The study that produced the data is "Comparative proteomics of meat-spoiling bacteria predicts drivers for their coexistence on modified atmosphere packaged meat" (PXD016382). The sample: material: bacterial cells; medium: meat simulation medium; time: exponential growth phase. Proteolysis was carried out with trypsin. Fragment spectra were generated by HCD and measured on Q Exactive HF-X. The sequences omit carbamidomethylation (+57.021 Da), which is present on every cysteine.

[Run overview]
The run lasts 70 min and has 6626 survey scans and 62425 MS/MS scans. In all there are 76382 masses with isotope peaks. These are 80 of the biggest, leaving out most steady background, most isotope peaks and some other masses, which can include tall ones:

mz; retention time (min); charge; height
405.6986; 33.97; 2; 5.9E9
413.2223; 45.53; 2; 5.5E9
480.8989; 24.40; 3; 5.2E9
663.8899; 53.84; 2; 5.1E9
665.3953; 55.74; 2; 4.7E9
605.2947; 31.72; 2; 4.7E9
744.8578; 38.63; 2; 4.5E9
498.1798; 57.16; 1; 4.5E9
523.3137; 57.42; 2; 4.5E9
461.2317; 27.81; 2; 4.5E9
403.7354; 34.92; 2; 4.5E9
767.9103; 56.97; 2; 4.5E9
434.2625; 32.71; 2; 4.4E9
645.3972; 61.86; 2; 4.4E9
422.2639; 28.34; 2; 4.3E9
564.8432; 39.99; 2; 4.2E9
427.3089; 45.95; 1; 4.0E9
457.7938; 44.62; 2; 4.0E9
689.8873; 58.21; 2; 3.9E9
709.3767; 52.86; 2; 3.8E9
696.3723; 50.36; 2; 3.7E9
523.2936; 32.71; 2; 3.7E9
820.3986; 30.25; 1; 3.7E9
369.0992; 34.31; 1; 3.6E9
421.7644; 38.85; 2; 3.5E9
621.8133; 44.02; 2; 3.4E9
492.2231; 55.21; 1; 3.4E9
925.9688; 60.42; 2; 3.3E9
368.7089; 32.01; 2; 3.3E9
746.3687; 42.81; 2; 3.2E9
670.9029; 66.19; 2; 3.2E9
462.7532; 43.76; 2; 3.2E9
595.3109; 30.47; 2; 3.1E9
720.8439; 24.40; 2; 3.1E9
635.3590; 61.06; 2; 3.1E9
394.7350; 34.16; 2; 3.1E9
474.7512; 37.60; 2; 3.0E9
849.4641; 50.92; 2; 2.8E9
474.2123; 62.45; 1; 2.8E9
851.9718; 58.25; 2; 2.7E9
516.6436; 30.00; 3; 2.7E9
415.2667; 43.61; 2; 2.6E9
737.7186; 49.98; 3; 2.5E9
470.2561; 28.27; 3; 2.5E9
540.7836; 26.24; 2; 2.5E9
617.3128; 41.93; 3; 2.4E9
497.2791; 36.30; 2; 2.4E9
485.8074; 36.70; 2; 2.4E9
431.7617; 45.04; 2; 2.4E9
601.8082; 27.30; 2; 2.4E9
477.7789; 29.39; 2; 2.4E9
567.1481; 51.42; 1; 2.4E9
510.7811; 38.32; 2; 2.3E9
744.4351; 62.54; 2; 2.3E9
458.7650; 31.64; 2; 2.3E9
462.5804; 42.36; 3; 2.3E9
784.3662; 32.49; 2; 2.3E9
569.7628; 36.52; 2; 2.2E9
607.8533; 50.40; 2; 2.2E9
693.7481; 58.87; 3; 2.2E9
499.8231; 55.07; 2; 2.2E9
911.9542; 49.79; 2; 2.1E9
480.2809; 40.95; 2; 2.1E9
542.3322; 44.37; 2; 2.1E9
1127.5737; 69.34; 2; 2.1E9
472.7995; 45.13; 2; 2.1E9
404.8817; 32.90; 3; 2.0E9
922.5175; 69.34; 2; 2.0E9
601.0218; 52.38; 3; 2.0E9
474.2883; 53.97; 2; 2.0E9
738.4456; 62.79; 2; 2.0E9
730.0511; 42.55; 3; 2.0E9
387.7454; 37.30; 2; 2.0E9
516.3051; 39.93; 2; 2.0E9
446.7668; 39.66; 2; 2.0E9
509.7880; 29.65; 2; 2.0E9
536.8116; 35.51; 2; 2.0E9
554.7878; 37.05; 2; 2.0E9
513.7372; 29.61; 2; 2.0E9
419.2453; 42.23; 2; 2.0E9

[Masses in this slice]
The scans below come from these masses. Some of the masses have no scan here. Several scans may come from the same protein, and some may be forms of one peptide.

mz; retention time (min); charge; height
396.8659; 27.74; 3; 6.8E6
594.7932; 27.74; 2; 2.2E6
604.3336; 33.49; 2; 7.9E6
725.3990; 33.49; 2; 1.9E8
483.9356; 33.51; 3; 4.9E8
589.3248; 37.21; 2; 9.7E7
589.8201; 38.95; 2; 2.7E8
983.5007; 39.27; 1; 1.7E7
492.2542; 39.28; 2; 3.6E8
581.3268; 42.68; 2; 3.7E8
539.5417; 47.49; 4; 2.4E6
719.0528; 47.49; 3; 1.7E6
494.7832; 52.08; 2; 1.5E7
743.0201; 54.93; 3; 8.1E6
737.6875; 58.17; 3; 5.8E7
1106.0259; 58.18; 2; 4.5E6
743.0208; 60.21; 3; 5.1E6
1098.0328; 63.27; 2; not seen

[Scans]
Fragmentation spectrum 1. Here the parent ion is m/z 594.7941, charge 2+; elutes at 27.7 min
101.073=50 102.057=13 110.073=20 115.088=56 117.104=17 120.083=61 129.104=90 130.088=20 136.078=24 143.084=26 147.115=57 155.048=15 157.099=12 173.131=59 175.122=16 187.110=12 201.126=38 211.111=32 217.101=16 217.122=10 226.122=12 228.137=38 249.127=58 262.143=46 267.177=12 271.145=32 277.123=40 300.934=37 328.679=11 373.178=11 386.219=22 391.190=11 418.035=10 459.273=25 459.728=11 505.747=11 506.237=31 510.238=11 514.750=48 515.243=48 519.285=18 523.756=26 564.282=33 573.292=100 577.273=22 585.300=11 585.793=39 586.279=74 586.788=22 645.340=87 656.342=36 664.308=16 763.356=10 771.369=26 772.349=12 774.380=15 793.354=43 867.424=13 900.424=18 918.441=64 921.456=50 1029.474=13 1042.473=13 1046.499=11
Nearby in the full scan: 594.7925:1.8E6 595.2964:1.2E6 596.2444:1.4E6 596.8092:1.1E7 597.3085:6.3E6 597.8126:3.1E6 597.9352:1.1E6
Candidates, best first: {"[Carbamyl]-VQFDHKEDK": 0.90}
Interpreted peaks: 101.073 immonium Q, 102.057 immonium E, 110.073 immonium H, 115.088 a1, 120.083 immonium F, 129.104 y1-H2O, 130.088 y1-NH3, 143.084 b1, 147.115 y1, 262.143 y2, 271.145 b2, 328.679 y5²⁺, 373.178 y3-H2O, 391.190 y3, 459.728 y7²⁺, 510.238 internal DHKE, 514.750 y8-H2O²⁺, 515.243 y8-NH3²⁺, 519.285 y4, 523.756 y8²⁺, 585.793 prec-H2O²⁺, 586.279 prec-NH3²⁺, 656.342 y5, 771.369 y6, 900.424 y7-H2O, 918.441 y7, 1029.474 y8-NH3, 1042.473 b8, 1046.499 y8

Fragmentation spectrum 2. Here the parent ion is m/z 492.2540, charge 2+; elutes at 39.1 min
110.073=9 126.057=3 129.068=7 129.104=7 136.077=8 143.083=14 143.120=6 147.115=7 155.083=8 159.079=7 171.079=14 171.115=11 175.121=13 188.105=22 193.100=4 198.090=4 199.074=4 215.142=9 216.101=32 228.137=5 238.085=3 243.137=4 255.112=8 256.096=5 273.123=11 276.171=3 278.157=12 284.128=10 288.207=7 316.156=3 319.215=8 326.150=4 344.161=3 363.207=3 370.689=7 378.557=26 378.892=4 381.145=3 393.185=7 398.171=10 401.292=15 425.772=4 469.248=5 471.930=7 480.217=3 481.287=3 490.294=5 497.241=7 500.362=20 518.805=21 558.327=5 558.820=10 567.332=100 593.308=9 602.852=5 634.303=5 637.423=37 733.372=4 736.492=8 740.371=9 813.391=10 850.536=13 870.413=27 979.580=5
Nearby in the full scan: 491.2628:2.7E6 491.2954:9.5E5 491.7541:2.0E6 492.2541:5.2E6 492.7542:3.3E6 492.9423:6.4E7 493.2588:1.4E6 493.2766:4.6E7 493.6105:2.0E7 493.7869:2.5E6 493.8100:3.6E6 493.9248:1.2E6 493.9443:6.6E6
Candidates, best first: {"LGGYTVDMK": 0.90}
Interpreted peaks: 129.104 y1-H2O, 136.077 immonium Y, 143.120 a2, 147.115 y1, 171.115 b2, 228.137 b3, 278.157 y2, 393.185 y3, 593.308 y5, 813.391 y7, 870.413 y8

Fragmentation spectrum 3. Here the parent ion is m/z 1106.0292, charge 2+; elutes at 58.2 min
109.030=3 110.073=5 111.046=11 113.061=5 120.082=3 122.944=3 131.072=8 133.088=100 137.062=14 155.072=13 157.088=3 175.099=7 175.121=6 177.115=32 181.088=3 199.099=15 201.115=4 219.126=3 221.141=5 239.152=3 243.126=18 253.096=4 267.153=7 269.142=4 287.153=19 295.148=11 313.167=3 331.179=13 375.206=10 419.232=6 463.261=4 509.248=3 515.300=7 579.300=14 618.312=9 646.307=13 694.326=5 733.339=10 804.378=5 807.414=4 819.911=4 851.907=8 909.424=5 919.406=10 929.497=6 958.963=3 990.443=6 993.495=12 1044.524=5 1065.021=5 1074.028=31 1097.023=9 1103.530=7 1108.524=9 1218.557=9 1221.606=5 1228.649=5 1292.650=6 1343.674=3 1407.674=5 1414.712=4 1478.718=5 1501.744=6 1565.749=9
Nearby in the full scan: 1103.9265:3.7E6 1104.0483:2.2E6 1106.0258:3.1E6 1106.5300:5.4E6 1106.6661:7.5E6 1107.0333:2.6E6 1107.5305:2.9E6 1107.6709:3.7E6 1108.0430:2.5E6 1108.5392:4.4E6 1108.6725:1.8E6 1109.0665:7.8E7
Candidates, best first: {"FFVDHSADAIDWLDSM[Oxidation]GIR": 0.99}
Interpreted peaks: 110.073 immonium H, 120.082 immonium F, 175.121 y1, 267.153 a2, 295.148 b2, 509.248 b4, 515.300 y5-CH4SO, 579.300 y5, 618.312 a5, 646.307 b5, 694.326 y6, 733.339 b6, 804.378 b7, 807.414 y7, 819.911 y15-CH4SO²⁺, 851.907 y15²⁺, 909.424 y16²⁺, 919.406 b8, 929.497 y8-CH4SO, 958.963 y17²⁺, 990.443 b9, 993.495 y8, 1044.524 y9-CH4SO, 1074.028 prec-CH4SO²⁺, 1097.023 prec-H2O²⁺, 1103.530 b10, 1108.524 y9, 1218.557 b11, 1221.606 y10, 1228.649 y11-CH4SO, 1292.650 y11, 1343.674 y12-CH4SO, 1407.674 y12, 1414.712 y13-CH4SO, 1478.718 y13, 1501.744 y14-CH4SO, 1565.749 y14

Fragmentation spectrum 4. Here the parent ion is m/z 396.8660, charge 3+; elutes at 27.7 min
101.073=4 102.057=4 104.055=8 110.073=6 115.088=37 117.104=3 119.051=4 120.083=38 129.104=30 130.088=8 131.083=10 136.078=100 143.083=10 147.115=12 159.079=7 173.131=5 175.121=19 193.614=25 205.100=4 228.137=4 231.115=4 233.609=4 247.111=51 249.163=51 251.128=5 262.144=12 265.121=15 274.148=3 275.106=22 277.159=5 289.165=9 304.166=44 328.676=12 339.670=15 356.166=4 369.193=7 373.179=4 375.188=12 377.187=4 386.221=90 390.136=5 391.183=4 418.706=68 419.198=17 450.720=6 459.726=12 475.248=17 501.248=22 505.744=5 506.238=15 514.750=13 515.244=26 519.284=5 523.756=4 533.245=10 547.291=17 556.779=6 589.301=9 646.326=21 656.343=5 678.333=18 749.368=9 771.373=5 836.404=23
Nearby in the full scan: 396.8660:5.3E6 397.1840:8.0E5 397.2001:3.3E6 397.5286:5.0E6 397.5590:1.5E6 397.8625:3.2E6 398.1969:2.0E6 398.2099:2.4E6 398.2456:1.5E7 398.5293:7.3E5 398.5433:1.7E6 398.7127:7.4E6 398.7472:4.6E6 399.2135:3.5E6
The same neutral mass as scan 1, at another charge and at about the same time. Shared peaks include scan 1's y2, y3, y4, y5, y5²⁺, y6, y7²⁺ and y8²⁺.
Candidates, best first: {"[Carbamyl]-VQFDHKEDK": 0.90}
Interpreted peaks: 101.073 immonium Q, 102.057 immonium E, 110.073 immonium H, 115.088 a1, 120.083 immonium F, 129.104 y1-H2O, 130.088 y1-NH3, 143.083 b1, 147.115 y1, 262.144 y2, 328.676 y5²⁺, 373.179 y3-H2O, 377.187 y6-H2O²⁺, 391.183 y3, 450.720 y7-H2O²⁺, 459.726 y7²⁺, 514.750 y8-H2O²⁺, 515.244 y8-NH3²⁺, 519.284 y4, 523.756 y8²⁺, 533.245 b4, 656.343 y5, 771.373 y6

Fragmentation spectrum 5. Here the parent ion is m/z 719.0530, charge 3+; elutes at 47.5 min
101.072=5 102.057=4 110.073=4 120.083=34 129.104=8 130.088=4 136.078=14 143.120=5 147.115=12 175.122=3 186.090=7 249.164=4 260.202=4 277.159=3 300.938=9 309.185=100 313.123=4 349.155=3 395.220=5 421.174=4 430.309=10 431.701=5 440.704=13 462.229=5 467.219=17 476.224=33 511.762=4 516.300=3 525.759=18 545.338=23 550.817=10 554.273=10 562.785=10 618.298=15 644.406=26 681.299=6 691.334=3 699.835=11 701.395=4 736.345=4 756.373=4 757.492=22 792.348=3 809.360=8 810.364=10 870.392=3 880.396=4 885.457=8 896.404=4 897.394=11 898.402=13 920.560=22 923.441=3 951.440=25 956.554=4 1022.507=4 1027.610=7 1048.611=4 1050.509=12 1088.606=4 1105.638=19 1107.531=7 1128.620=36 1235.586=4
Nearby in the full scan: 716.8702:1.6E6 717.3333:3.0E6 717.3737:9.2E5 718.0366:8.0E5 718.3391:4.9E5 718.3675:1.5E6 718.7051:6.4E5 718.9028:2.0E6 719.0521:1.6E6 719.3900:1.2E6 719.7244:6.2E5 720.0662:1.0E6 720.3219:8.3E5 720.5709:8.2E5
Candidates, best first: {"THRPEDGSAVGQYLVN[Deamidated]GLIK": 0.99}
Interpreted peaks: 101.072 immonium Q, 102.057 immonium E, 110.073 immonium H, 129.104 y1-H2O, 130.088 y1-NH3, 136.078 immonium Y, 147.115 y1, 186.090 internal GQ, 249.164 internal YL-CO, 260.202 y2, 277.159 internal YL, 349.155 internal GQY, 395.220 b3, 430.309 y4, 431.701 b8-H2O²⁺, 440.704 b8²⁺, 467.219 b9-H2O²⁺, 476.224 b9²⁺, 516.300 y9-NH3²⁺, 525.759 b10²⁺, 545.338 y5, 554.273 b11²⁺, 618.298 b12²⁺, 644.406 y6, 699.835 b13²⁺, 701.395 y14-H2O²⁺, 736.345 b6, 756.373 b14²⁺, 757.492 y7, 880.396 b8, 920.560 y8, 923.441 a9, 951.440 b9, 1022.507 a10, 1048.611 y9, 1050.509 b10, 1088.606 y10-NH3, 1105.638 y10, 1107.531 b11, 1235.586 b12

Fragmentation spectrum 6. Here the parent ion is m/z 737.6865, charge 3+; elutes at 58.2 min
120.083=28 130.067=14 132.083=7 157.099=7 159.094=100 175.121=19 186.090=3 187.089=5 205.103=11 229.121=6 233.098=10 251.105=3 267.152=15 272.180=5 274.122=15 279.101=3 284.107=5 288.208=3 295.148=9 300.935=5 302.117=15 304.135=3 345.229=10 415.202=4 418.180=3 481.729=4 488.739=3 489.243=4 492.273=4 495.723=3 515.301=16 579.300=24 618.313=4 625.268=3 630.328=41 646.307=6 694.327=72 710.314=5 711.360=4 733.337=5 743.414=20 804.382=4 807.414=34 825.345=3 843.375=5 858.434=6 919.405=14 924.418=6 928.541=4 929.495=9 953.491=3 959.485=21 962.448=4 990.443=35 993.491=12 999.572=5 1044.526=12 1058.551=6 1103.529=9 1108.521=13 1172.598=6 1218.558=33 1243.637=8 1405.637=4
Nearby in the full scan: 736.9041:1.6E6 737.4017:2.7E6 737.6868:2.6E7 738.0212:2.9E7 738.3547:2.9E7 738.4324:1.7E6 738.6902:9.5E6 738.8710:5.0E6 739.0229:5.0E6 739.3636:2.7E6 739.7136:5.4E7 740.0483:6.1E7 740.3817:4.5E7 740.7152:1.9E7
Same neutral mass as scan 3, at another charge and at about the same time. Shared peaks include that scan's b10, b11, y1, y5, y6, y7, y8 and y9.
Candidates, best first: {"FFVDHSADAIDWLDSM[Oxidation]GIR": 0.99}
Interpreted peaks: 120.083 immonium F, 159.094 immonium W, 175.121 y1, 229.121 internal ID, 267.152 a2, 274.122 internal DW-CO, 288.208 y2, 295.148 b2, 302.117 internal DW, 345.229 y3, 415.202 internal IDW, 488.739 y8-NH3²⁺, 489.243 y8-NH3²⁺ M+1, 495.723 b9²⁺, 515.301 y5-CH4SO, 579.300 y5, 618.313 a5, 630.328 y6-CH4SO, 646.307 b5, 694.327 y6, 733.337 b6, 743.414 y7-CH4SO, 804.382 b7, 807.414 y7, 919.405 b8, 929.495 y8-CH4SO, 962.448 a9, 990.443 b9, 993.491 y8, 1044.526 y9-CH4SO, 1103.529 b10, 1108.521 y9, 1218.558 b11
Likely interfering peptide: TMANVTFQNFFR, 2+, precursor 738.37. Ions: 233.098 b2, 304.135 b3, 418.180 b4, 858.434 y6, 959.485 y7, 1058.551 y8, 1172.598 y9, 1243.637 y10

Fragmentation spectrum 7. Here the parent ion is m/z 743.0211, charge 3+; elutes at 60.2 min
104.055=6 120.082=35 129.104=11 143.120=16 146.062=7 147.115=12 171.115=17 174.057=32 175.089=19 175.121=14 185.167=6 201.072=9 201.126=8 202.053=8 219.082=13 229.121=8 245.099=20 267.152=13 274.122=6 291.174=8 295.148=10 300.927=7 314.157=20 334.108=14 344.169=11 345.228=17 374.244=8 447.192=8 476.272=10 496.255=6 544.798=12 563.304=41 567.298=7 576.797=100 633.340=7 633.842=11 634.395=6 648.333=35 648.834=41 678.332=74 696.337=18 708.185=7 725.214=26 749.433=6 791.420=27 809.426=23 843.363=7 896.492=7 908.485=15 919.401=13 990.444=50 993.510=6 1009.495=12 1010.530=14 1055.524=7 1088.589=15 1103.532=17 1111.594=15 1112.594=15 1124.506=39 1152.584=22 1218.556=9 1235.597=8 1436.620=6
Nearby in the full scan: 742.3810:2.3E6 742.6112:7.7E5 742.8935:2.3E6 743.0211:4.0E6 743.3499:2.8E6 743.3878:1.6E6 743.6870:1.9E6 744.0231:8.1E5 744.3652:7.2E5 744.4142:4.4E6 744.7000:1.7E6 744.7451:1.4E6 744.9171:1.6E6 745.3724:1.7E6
Against scan 3, this peptide measures about 16.00 Da heavier. Shared peaks include that scan's b2, b8, b9, b10, b11 and y1. Shifted by that mass: scan 3's y8 to 1009.495, y9 to 1124.506.
Candidates, best first: {"FFVDHSADAIDW[Dioxidation]LDSMGIR": 0.90}
Interpreted peaks: 104.055 immonium M, 120.082 immonium F, 175.121 y1, 267.152 a2, 295.148 b2, 345.228 y3, 447.192 internal IDW[Dioxidation], 476.272 y4, 563.304 y5, 678.332 y6, 791.420 y7, 919.401 b8, 990.444 b9, 1009.495 y8, 1103.532 b10, 1124.506 y9, 1218.556 b11, 1436.620 b12

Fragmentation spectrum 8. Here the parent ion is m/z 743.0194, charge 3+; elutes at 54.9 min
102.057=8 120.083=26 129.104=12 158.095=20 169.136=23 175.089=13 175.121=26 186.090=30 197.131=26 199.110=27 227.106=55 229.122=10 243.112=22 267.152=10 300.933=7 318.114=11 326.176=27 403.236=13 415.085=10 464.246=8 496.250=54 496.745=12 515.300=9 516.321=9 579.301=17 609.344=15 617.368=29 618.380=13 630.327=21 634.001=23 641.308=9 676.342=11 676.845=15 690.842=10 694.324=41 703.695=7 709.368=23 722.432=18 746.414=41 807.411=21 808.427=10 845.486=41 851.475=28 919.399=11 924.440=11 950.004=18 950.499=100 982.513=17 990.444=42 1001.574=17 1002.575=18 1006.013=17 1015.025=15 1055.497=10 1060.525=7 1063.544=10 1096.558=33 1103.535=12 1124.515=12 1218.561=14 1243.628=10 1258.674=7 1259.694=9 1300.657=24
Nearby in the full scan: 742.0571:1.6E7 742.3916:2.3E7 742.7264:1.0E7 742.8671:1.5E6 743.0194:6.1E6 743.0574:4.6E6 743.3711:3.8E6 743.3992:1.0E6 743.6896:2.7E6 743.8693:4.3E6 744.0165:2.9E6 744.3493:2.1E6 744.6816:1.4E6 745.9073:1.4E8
Candidates, best first: {"FFVDHSADAIDW[Oxidation]LDSM[Oxidation]GIR": 0.40}
Interpreted peaks: 120.083 immonium F, 158.095 y1-NH3, 175.121 y1, 267.152 a2, 496.250 y8-H2O²⁺, 496.745 y8-NH3²⁺, 515.300 y5-CH4SO, 579.301 y5, 630.327 y6-CH4SO, 694.324 y6, 807.411 y7, 919.399 b8, 990.444 b9, 1060.525 y9-CH4SO, 1103.535 b10, 1124.515 y9, 1218.561 b11

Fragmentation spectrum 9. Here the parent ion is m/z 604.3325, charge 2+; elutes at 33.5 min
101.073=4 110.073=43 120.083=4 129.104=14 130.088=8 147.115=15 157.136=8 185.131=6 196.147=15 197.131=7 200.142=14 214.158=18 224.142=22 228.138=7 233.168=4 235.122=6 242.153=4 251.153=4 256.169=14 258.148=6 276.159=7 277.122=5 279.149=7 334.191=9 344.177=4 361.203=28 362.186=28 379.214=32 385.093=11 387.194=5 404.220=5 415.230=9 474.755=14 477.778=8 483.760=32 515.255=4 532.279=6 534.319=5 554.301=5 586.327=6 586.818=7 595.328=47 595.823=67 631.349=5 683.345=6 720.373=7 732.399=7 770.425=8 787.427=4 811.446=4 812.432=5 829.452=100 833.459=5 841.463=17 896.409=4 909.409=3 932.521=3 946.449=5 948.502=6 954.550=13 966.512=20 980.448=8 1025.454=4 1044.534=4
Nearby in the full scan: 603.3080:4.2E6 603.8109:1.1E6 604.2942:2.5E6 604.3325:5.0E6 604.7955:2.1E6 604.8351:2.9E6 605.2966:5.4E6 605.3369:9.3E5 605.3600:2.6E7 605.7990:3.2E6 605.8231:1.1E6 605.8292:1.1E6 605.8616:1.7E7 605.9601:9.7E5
Candidates, best first: {"QIHPTVQQEK": 0.99}
Interpreted peaks: 101.073 a1, 110.073 immonium H, 129.104 y1-H2O, 130.088 y1-NH3, 147.115 y1, 200.142 internal VQ-CO, 214.158 a2, 224.142 b2-H2O, 228.138 internal VQ, 235.122 internal HP, 242.153 b2, 251.153 internal IH, 258.148 y2-H2O, 276.159 y2, 361.203 b3-H2O, 362.186 b3-NH3, 379.214 b3, 387.194 y3-NH3, 404.220 y3, 415.230 y7²⁺, 474.755 y8-H2O²⁺, 483.760 y8²⁺, 515.255 y4-NH3, 532.279 y4, 554.301 internal PTVQQ, 595.328 prec-H2O²⁺, 595.823 prec-NH3²⁺, 631.349 y5, 683.345 internal PTVQQE, 732.399 y6, 787.427 b7-NH3, 811.446 y7-H2O, 812.432 y7-NH3, 829.452 y7, 948.502 y8-H2O, 966.512 y8, 1044.534 b9-NH3

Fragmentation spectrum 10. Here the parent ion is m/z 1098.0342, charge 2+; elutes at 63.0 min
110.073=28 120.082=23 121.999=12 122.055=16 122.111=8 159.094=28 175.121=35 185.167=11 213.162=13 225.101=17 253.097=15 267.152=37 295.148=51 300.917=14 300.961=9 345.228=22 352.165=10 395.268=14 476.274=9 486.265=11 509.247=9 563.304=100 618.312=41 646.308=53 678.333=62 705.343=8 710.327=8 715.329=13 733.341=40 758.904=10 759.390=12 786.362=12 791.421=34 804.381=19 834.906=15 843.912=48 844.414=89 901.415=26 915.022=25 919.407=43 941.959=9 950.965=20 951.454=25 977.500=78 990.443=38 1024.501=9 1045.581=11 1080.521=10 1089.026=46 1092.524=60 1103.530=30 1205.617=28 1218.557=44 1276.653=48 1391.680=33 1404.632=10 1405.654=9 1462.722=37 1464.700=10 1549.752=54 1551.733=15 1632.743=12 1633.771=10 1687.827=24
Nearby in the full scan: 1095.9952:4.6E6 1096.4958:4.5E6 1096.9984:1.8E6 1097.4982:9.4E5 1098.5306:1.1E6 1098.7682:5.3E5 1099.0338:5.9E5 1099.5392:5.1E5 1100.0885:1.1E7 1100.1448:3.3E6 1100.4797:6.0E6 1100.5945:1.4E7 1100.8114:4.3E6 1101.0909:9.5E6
Relative to scan 6, this peptide measures about 15.98 Da lighter. The peaks in common include that scan's b6, b7, b8, b9, b10, b11, y1 and y3. Shifted by that mass: that scan's y5 to 563.304, y6 to 678.333, y7 to 791.421, y8 to 977.500, y9 to 1092.524.
Candidates, best first: {"FFVDHSADAIDWLDSMGIR": 0.99}
Interpreted peaks: 110.073 immonium H, 120.082 immonium F, 159.094 immonium W, 175.121 y1, 225.101 internal HS, 253.097 internal DH, 267.152 a2, 295.148 b2, 345.228 y3, 352.165 internal VDH, 476.274 y4, 509.247 b4, 563.304 y5, 618.312 a5, 646.308 b5, 678.333 y6, 705.343 a6, 715.329 b6-H2O, 733.341 b6, 786.362 b7-H2O, 791.421 y7, 804.381 b7, 834.906 y15-H2O²⁺, 843.912 y15²⁺, 844.414 y15²⁺ M+1, 919.407 b8, 941.959 y17-H2O²⁺, 950.965 y17²⁺, 977.500 y8, 990.443 b9, 1024.501 y18²⁺, 1089.026 prec-H2O²⁺, 1092.524 y9, 1103.530 b10, 1205.617 y10, 1218.557 b11, 1276.653 y11, 1391.680 y12, 1404.632 b12, 1462.722 y13, 1549.752 y14, 1632.743 b14

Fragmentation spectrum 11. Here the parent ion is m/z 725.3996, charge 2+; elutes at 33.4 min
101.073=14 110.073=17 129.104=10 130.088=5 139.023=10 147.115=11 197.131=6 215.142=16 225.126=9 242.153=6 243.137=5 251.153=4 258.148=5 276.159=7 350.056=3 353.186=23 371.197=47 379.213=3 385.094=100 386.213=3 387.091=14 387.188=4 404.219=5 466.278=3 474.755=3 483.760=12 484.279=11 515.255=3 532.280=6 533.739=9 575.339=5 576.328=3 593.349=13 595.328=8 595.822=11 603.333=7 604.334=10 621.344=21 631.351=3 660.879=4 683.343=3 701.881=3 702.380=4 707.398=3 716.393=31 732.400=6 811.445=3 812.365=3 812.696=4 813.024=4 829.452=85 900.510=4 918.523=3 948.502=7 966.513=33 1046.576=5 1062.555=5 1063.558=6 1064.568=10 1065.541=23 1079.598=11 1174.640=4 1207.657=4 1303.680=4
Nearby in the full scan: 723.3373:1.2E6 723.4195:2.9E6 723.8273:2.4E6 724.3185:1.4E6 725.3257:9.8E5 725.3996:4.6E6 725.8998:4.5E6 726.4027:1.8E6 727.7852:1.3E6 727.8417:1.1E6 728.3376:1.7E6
Against scan 9, this peptide measures about 242.13 Da heavier. The two peak together, so the shorter may have broken off the longer in the ion source. Shared peaks include that scan's y2, y3, y4, y5, y6, y7, y8 and y8²⁺. Moved by the same mass: that scan's b2 to 484.279 (b4 here), b3 to 621.344 (b5 here).
Candidates, best first: {"EIQIHPTVQQEK": 0.99}
Interpreted peaks: 101.073 immonium Q, 110.073 immonium H, 129.104 y1-H2O, 130.088 y1-NH3, 147.115 y1, 215.142 a2, 225.126 b2-H2O, 242.153 internal IQ, 243.137 b2, 251.153 internal IH, 258.148 y2-H2O, 276.159 y2, 353.186 b3-H2O, 371.197 b3, 379.213 internal QIH, 387.188 y3-NH3, 404.219 y3, 474.755 y8-H2O²⁺, 483.760 y8²⁺, 484.279 b4, 515.255 y4-NH3, 532.280 y4, 593.349 a5, 595.328 y10-H2O²⁺, 595.822 y10-NH3²⁺, 603.333 b5-H2O, 604.334 y10²⁺, 621.344 b5, 631.351 y5, 660.879 y11²⁺, 683.343 internal PTVQQE, 716.393 prec-H2O²⁺, 732.400 y6, 811.445 y7-H2O, 829.452 y7, 900.510 b8-H2O, 918.523 b8, 948.502 y8-H2O, 966.513 y8, 1046.576 b9, 1079.598 y9, 1174.640 b10, 1207.657 y10, 1303.680 b11

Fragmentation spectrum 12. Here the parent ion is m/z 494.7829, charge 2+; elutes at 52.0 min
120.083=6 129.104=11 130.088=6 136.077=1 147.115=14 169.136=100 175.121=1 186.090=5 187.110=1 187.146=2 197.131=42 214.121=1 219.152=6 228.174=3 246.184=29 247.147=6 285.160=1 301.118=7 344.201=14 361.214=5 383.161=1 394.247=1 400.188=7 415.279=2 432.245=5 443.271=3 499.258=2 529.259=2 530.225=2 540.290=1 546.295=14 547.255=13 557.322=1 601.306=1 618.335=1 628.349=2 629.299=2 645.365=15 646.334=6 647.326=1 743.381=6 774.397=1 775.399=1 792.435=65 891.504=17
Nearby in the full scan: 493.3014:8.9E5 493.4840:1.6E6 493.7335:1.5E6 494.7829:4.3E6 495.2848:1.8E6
Candidates, best first: {"PVFVNADVK": 0.99}
Interpreted peaks: 120.083 immonium F, 129.104 y1-H2O, 130.088 y1-NH3, 147.115 y1, 169.136 a2, 186.090 internal NA, 197.131 b2, 214.121 internal VN, 219.152 internal VF-CO, 228.174 y2-H2O, 246.184 y2, 247.147 internal VF, 285.160 internal VNA, 301.118 internal NAD, 344.201 b3, 361.214 y3, 400.188 internal VNAD, 443.271 b4, 540.290 b5-NH3, 546.295 y5, 628.349 b6, 645.365 y6, 743.381 b7, 792.435 y7, 891.504 y8

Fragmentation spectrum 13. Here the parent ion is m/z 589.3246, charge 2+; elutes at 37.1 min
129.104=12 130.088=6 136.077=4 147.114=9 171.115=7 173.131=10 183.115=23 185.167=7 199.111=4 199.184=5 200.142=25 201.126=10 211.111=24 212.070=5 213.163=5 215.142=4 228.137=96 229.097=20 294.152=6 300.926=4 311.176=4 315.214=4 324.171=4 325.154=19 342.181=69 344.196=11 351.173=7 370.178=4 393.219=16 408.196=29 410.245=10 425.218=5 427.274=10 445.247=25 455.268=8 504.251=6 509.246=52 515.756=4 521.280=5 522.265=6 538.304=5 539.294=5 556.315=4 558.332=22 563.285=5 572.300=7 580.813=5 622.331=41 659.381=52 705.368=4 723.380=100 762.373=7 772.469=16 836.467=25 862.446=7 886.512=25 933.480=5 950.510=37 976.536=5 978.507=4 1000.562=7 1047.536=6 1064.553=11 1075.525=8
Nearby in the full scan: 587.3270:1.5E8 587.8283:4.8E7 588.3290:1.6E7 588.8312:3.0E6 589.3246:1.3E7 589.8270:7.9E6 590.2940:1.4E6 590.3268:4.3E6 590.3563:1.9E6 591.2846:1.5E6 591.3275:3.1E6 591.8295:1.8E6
Candidates, best first: {"LNNLTITGGM[Oxidation]K": 0.70, "LNNITITGGM[Oxidation]K": 0.30}
Interpreted peaks, taking the likeliest candidate: 129.104 y1-H2O, 130.088 y1-NH3, 147.114 y1, 200.142 a2, 211.111 b2-NH3, 215.142 internal LT, 228.137 b2, 229.097 internal NN, 294.152 y2, 324.171 b3-H2O, 325.154 b3-NH3, 342.181 b3, 344.196 y4-CH4SO, 351.173 y3, 408.196 y4, 427.274 a4, 445.247 y5-CH4SO, 455.268 b4, 509.246 y5, 538.304 b5-H2O, 539.294 b5-NH3, 556.315 b5, 558.332 y6-CH4SO, 580.813 prec-NH3²⁺, 622.331 y6, 659.381 y7-CH4SO, 705.368 y7-H2O, 723.380 y7, 772.469 y8-CH4SO, 836.467 y8, 886.512 y9-CH4SO, 933.480 y9-NH3, 950.510 y9, 1000.562 y10-CH4SO, 1047.536 y10-NH3, 1064.553 y10

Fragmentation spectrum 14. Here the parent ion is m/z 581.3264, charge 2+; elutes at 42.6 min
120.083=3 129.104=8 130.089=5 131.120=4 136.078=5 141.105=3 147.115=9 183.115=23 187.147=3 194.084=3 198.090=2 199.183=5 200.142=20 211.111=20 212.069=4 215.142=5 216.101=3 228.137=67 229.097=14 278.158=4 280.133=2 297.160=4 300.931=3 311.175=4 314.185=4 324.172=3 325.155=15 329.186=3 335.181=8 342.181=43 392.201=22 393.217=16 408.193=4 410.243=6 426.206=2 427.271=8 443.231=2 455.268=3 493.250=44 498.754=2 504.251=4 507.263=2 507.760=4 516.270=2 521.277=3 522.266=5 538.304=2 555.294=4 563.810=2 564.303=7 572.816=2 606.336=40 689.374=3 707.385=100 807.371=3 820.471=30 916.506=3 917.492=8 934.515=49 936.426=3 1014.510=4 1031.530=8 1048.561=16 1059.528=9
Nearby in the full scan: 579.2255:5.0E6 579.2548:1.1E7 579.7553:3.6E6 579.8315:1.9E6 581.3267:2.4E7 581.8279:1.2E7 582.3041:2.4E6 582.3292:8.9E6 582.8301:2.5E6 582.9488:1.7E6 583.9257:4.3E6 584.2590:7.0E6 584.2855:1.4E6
Candidates, best first: {"LNNLTITGGMK": 0.70, "LNNITITGGMK": 0.30}
Interpreted peaks, taking the likeliest candidate: 129.104 y1-H2O, 130.089 y1-NH3, 147.115 y1, 187.147 internal LT-CO, 198.090 internal TGG-H2O, 200.142 a2, 211.111 b2-NH3, 215.142 internal LT, 216.101 internal TGG, 228.137 b2, 229.097 internal NN, 278.158 y2, 311.175 internal NLT-H2O, 314.185 a3, 324.172 b3-H2O, 325.155 b3-NH3, 329.186 internal NLT, 335.181 y3, 342.181 b3, 392.201 y4, 427.271 a4, 443.231 internal NNLT, 455.268 b4, 493.250 y5, 516.270 y10-NH3²⁺, 538.304 b5-H2O, 572.816 prec-NH3²⁺, 606.336 y6, 689.374 y7-H2O, 707.385 y7, 820.471 y8, 916.506 y9-H2O, 917.492 y9-NH3, 934.515 y9, 1031.530 y10-NH3, 1048.561 y10

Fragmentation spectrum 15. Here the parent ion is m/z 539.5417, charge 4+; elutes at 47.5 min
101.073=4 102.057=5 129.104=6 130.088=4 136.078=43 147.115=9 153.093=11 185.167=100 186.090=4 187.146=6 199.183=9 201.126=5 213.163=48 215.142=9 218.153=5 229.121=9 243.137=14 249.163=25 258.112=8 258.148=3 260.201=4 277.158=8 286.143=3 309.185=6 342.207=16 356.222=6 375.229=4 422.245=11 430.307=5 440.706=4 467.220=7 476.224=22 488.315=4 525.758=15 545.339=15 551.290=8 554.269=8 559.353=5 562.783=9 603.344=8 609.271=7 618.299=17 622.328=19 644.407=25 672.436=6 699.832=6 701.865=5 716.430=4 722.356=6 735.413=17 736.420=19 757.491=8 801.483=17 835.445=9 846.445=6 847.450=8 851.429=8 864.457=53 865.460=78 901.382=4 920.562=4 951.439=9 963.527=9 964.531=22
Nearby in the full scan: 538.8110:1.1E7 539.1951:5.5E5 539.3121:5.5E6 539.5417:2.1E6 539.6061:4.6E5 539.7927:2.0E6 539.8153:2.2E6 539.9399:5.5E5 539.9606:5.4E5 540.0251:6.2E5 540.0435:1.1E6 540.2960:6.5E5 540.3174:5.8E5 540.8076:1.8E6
The same neutral mass as scan 5, at another charge and at about the same time. Recurring here: scan 5's b13²⁺, y1, y2, y4, y5, y6, y7 and y8.
Candidates, best first: {"THRPEDGSAVGQYLVN[Deamidated]GLIK": 0.99}
Interpreted peaks: 101.073 immonium Q, 102.057 immonium E, 129.104 y1-H2O, 130.088 y1-NH3, 136.078 immonium Y, 147.115 y1, 187.146 y3²⁺, 258.148 internal SAV, 260.201 y2, 286.143 internal N[Deamidated]GL, 430.307 y4, 440.706 b8²⁺, 467.220 b9-H2O²⁺, 476.224 b9²⁺, 525.758 b10²⁺, 545.339 y5, 554.269 b11²⁺, 618.299 b12²⁺, 644.407 y6, 699.832 b13²⁺, 757.491 y7, 920.562 y8, 951.439 b9

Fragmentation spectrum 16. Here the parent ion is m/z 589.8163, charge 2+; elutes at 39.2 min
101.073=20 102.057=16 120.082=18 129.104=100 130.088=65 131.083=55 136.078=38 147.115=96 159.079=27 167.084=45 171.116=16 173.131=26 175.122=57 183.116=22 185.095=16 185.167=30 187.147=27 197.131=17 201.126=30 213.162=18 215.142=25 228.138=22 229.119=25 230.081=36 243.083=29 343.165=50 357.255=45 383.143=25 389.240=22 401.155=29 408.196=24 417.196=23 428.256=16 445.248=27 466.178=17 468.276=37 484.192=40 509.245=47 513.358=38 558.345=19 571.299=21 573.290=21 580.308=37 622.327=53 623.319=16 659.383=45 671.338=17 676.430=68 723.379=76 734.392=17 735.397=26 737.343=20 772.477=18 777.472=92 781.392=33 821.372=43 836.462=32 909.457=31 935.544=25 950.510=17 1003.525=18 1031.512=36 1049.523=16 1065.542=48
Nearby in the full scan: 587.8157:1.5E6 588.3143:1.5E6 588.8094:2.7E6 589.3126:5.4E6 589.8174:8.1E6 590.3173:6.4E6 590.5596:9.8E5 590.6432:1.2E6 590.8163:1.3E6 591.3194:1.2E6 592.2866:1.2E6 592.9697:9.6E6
Candidates, best first: {"LN[Deamidated]NLTITGGM[Oxidation]K": 0.70, "LN[Deamidated]NITITGGM[Oxidation]K": 0.30}
Interpreted peaks, taking the likeliest candidate: 129.104 y1-H2O, 130.088 y1-NH3, 147.115 y1, 201.126 a2, 229.119 b2, 343.165 b3, 408.196 y4, 445.248 y5-CH4SO, 509.245 y5, 622.327 y6, 659.383 y7-CH4SO, 723.379 y7, 836.462 y8, 950.510 y9, 1065.542 y10

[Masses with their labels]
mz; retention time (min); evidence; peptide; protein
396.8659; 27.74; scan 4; [Carbamyl]-VQFDHKEDK; Flavocytochrome c (A0AAW9K2B2)
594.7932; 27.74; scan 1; [Carbamyl]-VQFDHKEDK; Flavocytochrome c (A0AAW9K2B2)
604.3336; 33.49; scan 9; QIHPTVQQEK; Flavocytochrome c (A0AAW9K2B2)
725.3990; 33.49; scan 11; EIQIHPTVQQEK; Flavocytochrome c (A0AAW9K2B2)
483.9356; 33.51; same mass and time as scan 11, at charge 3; EIQIHPTVQQEK; Flavocytochrome c (A0AAW9K2B2)
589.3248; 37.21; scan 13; LNNLTITGGM[Oxidation]K (I or L uncertain); Flavocytochrome c (A0AAW9K2B2)
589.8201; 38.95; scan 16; LN[Deamidated]NLTITGGM[Oxidation]K (I or L uncertain); Flavocytochrome c (A0AAW9K2B2)
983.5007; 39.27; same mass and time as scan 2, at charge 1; LGGYTVDMK; Flavocytochrome c (A0AAW9K2B2)
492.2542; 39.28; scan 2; LGGYTVDMK; Flavocytochrome c (A0AAW9K2B2)
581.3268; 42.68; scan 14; LNNLTITGGMK (I or L uncertain); Flavocytochrome c (A0AAW9K2B2)
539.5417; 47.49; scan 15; THRPEDGSAVGQYLVN[Deamidated]GLIK; Flavocytochrome c (A0AAW9K2B2)
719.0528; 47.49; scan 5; THRPEDGSAVGQYLVN[Deamidated]GLIK; Flavocytochrome c (A0AAW9K2B2)
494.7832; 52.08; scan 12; PVFVNADVK; Flavocytochrome c (A0AAW9K2B2)
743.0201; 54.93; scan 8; FFVDHSADAIDW[Oxidation]LDSM[Oxidation]GIR (only a guess); Flavocytochrome c (A0AAW9K2B2), if the peptide is right
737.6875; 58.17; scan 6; FFVDHSADAIDWLDSM[Oxidation]GIR; Flavocytochrome c (A0AAW9K2B2)
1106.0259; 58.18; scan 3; FFVDHSADAIDWLDSM[Oxidation]GIR; Flavocytochrome c (A0AAW9K2B2)
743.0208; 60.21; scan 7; FFVDHSADAIDW[Dioxidation]LDSMGIR; Flavocytochrome c (A0AAW9K2B2)
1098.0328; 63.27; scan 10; FFVDHSADAIDWLDSMGIR; Flavocytochrome c (A0AAW9K2B2)

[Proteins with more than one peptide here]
- Scans 1, 2, 3, 4, 5, 6, 7, 9, 10, 11, 12, 13, 14, 15 and 16: 8 peptides of Flavocytochrome c (RAK27_07835, A0AAW9K2B2). These scans cover residues 149-178, 182-201, 209-217, 231-239 and 289-309 of its 510 residues. Scan 8 may belong here too.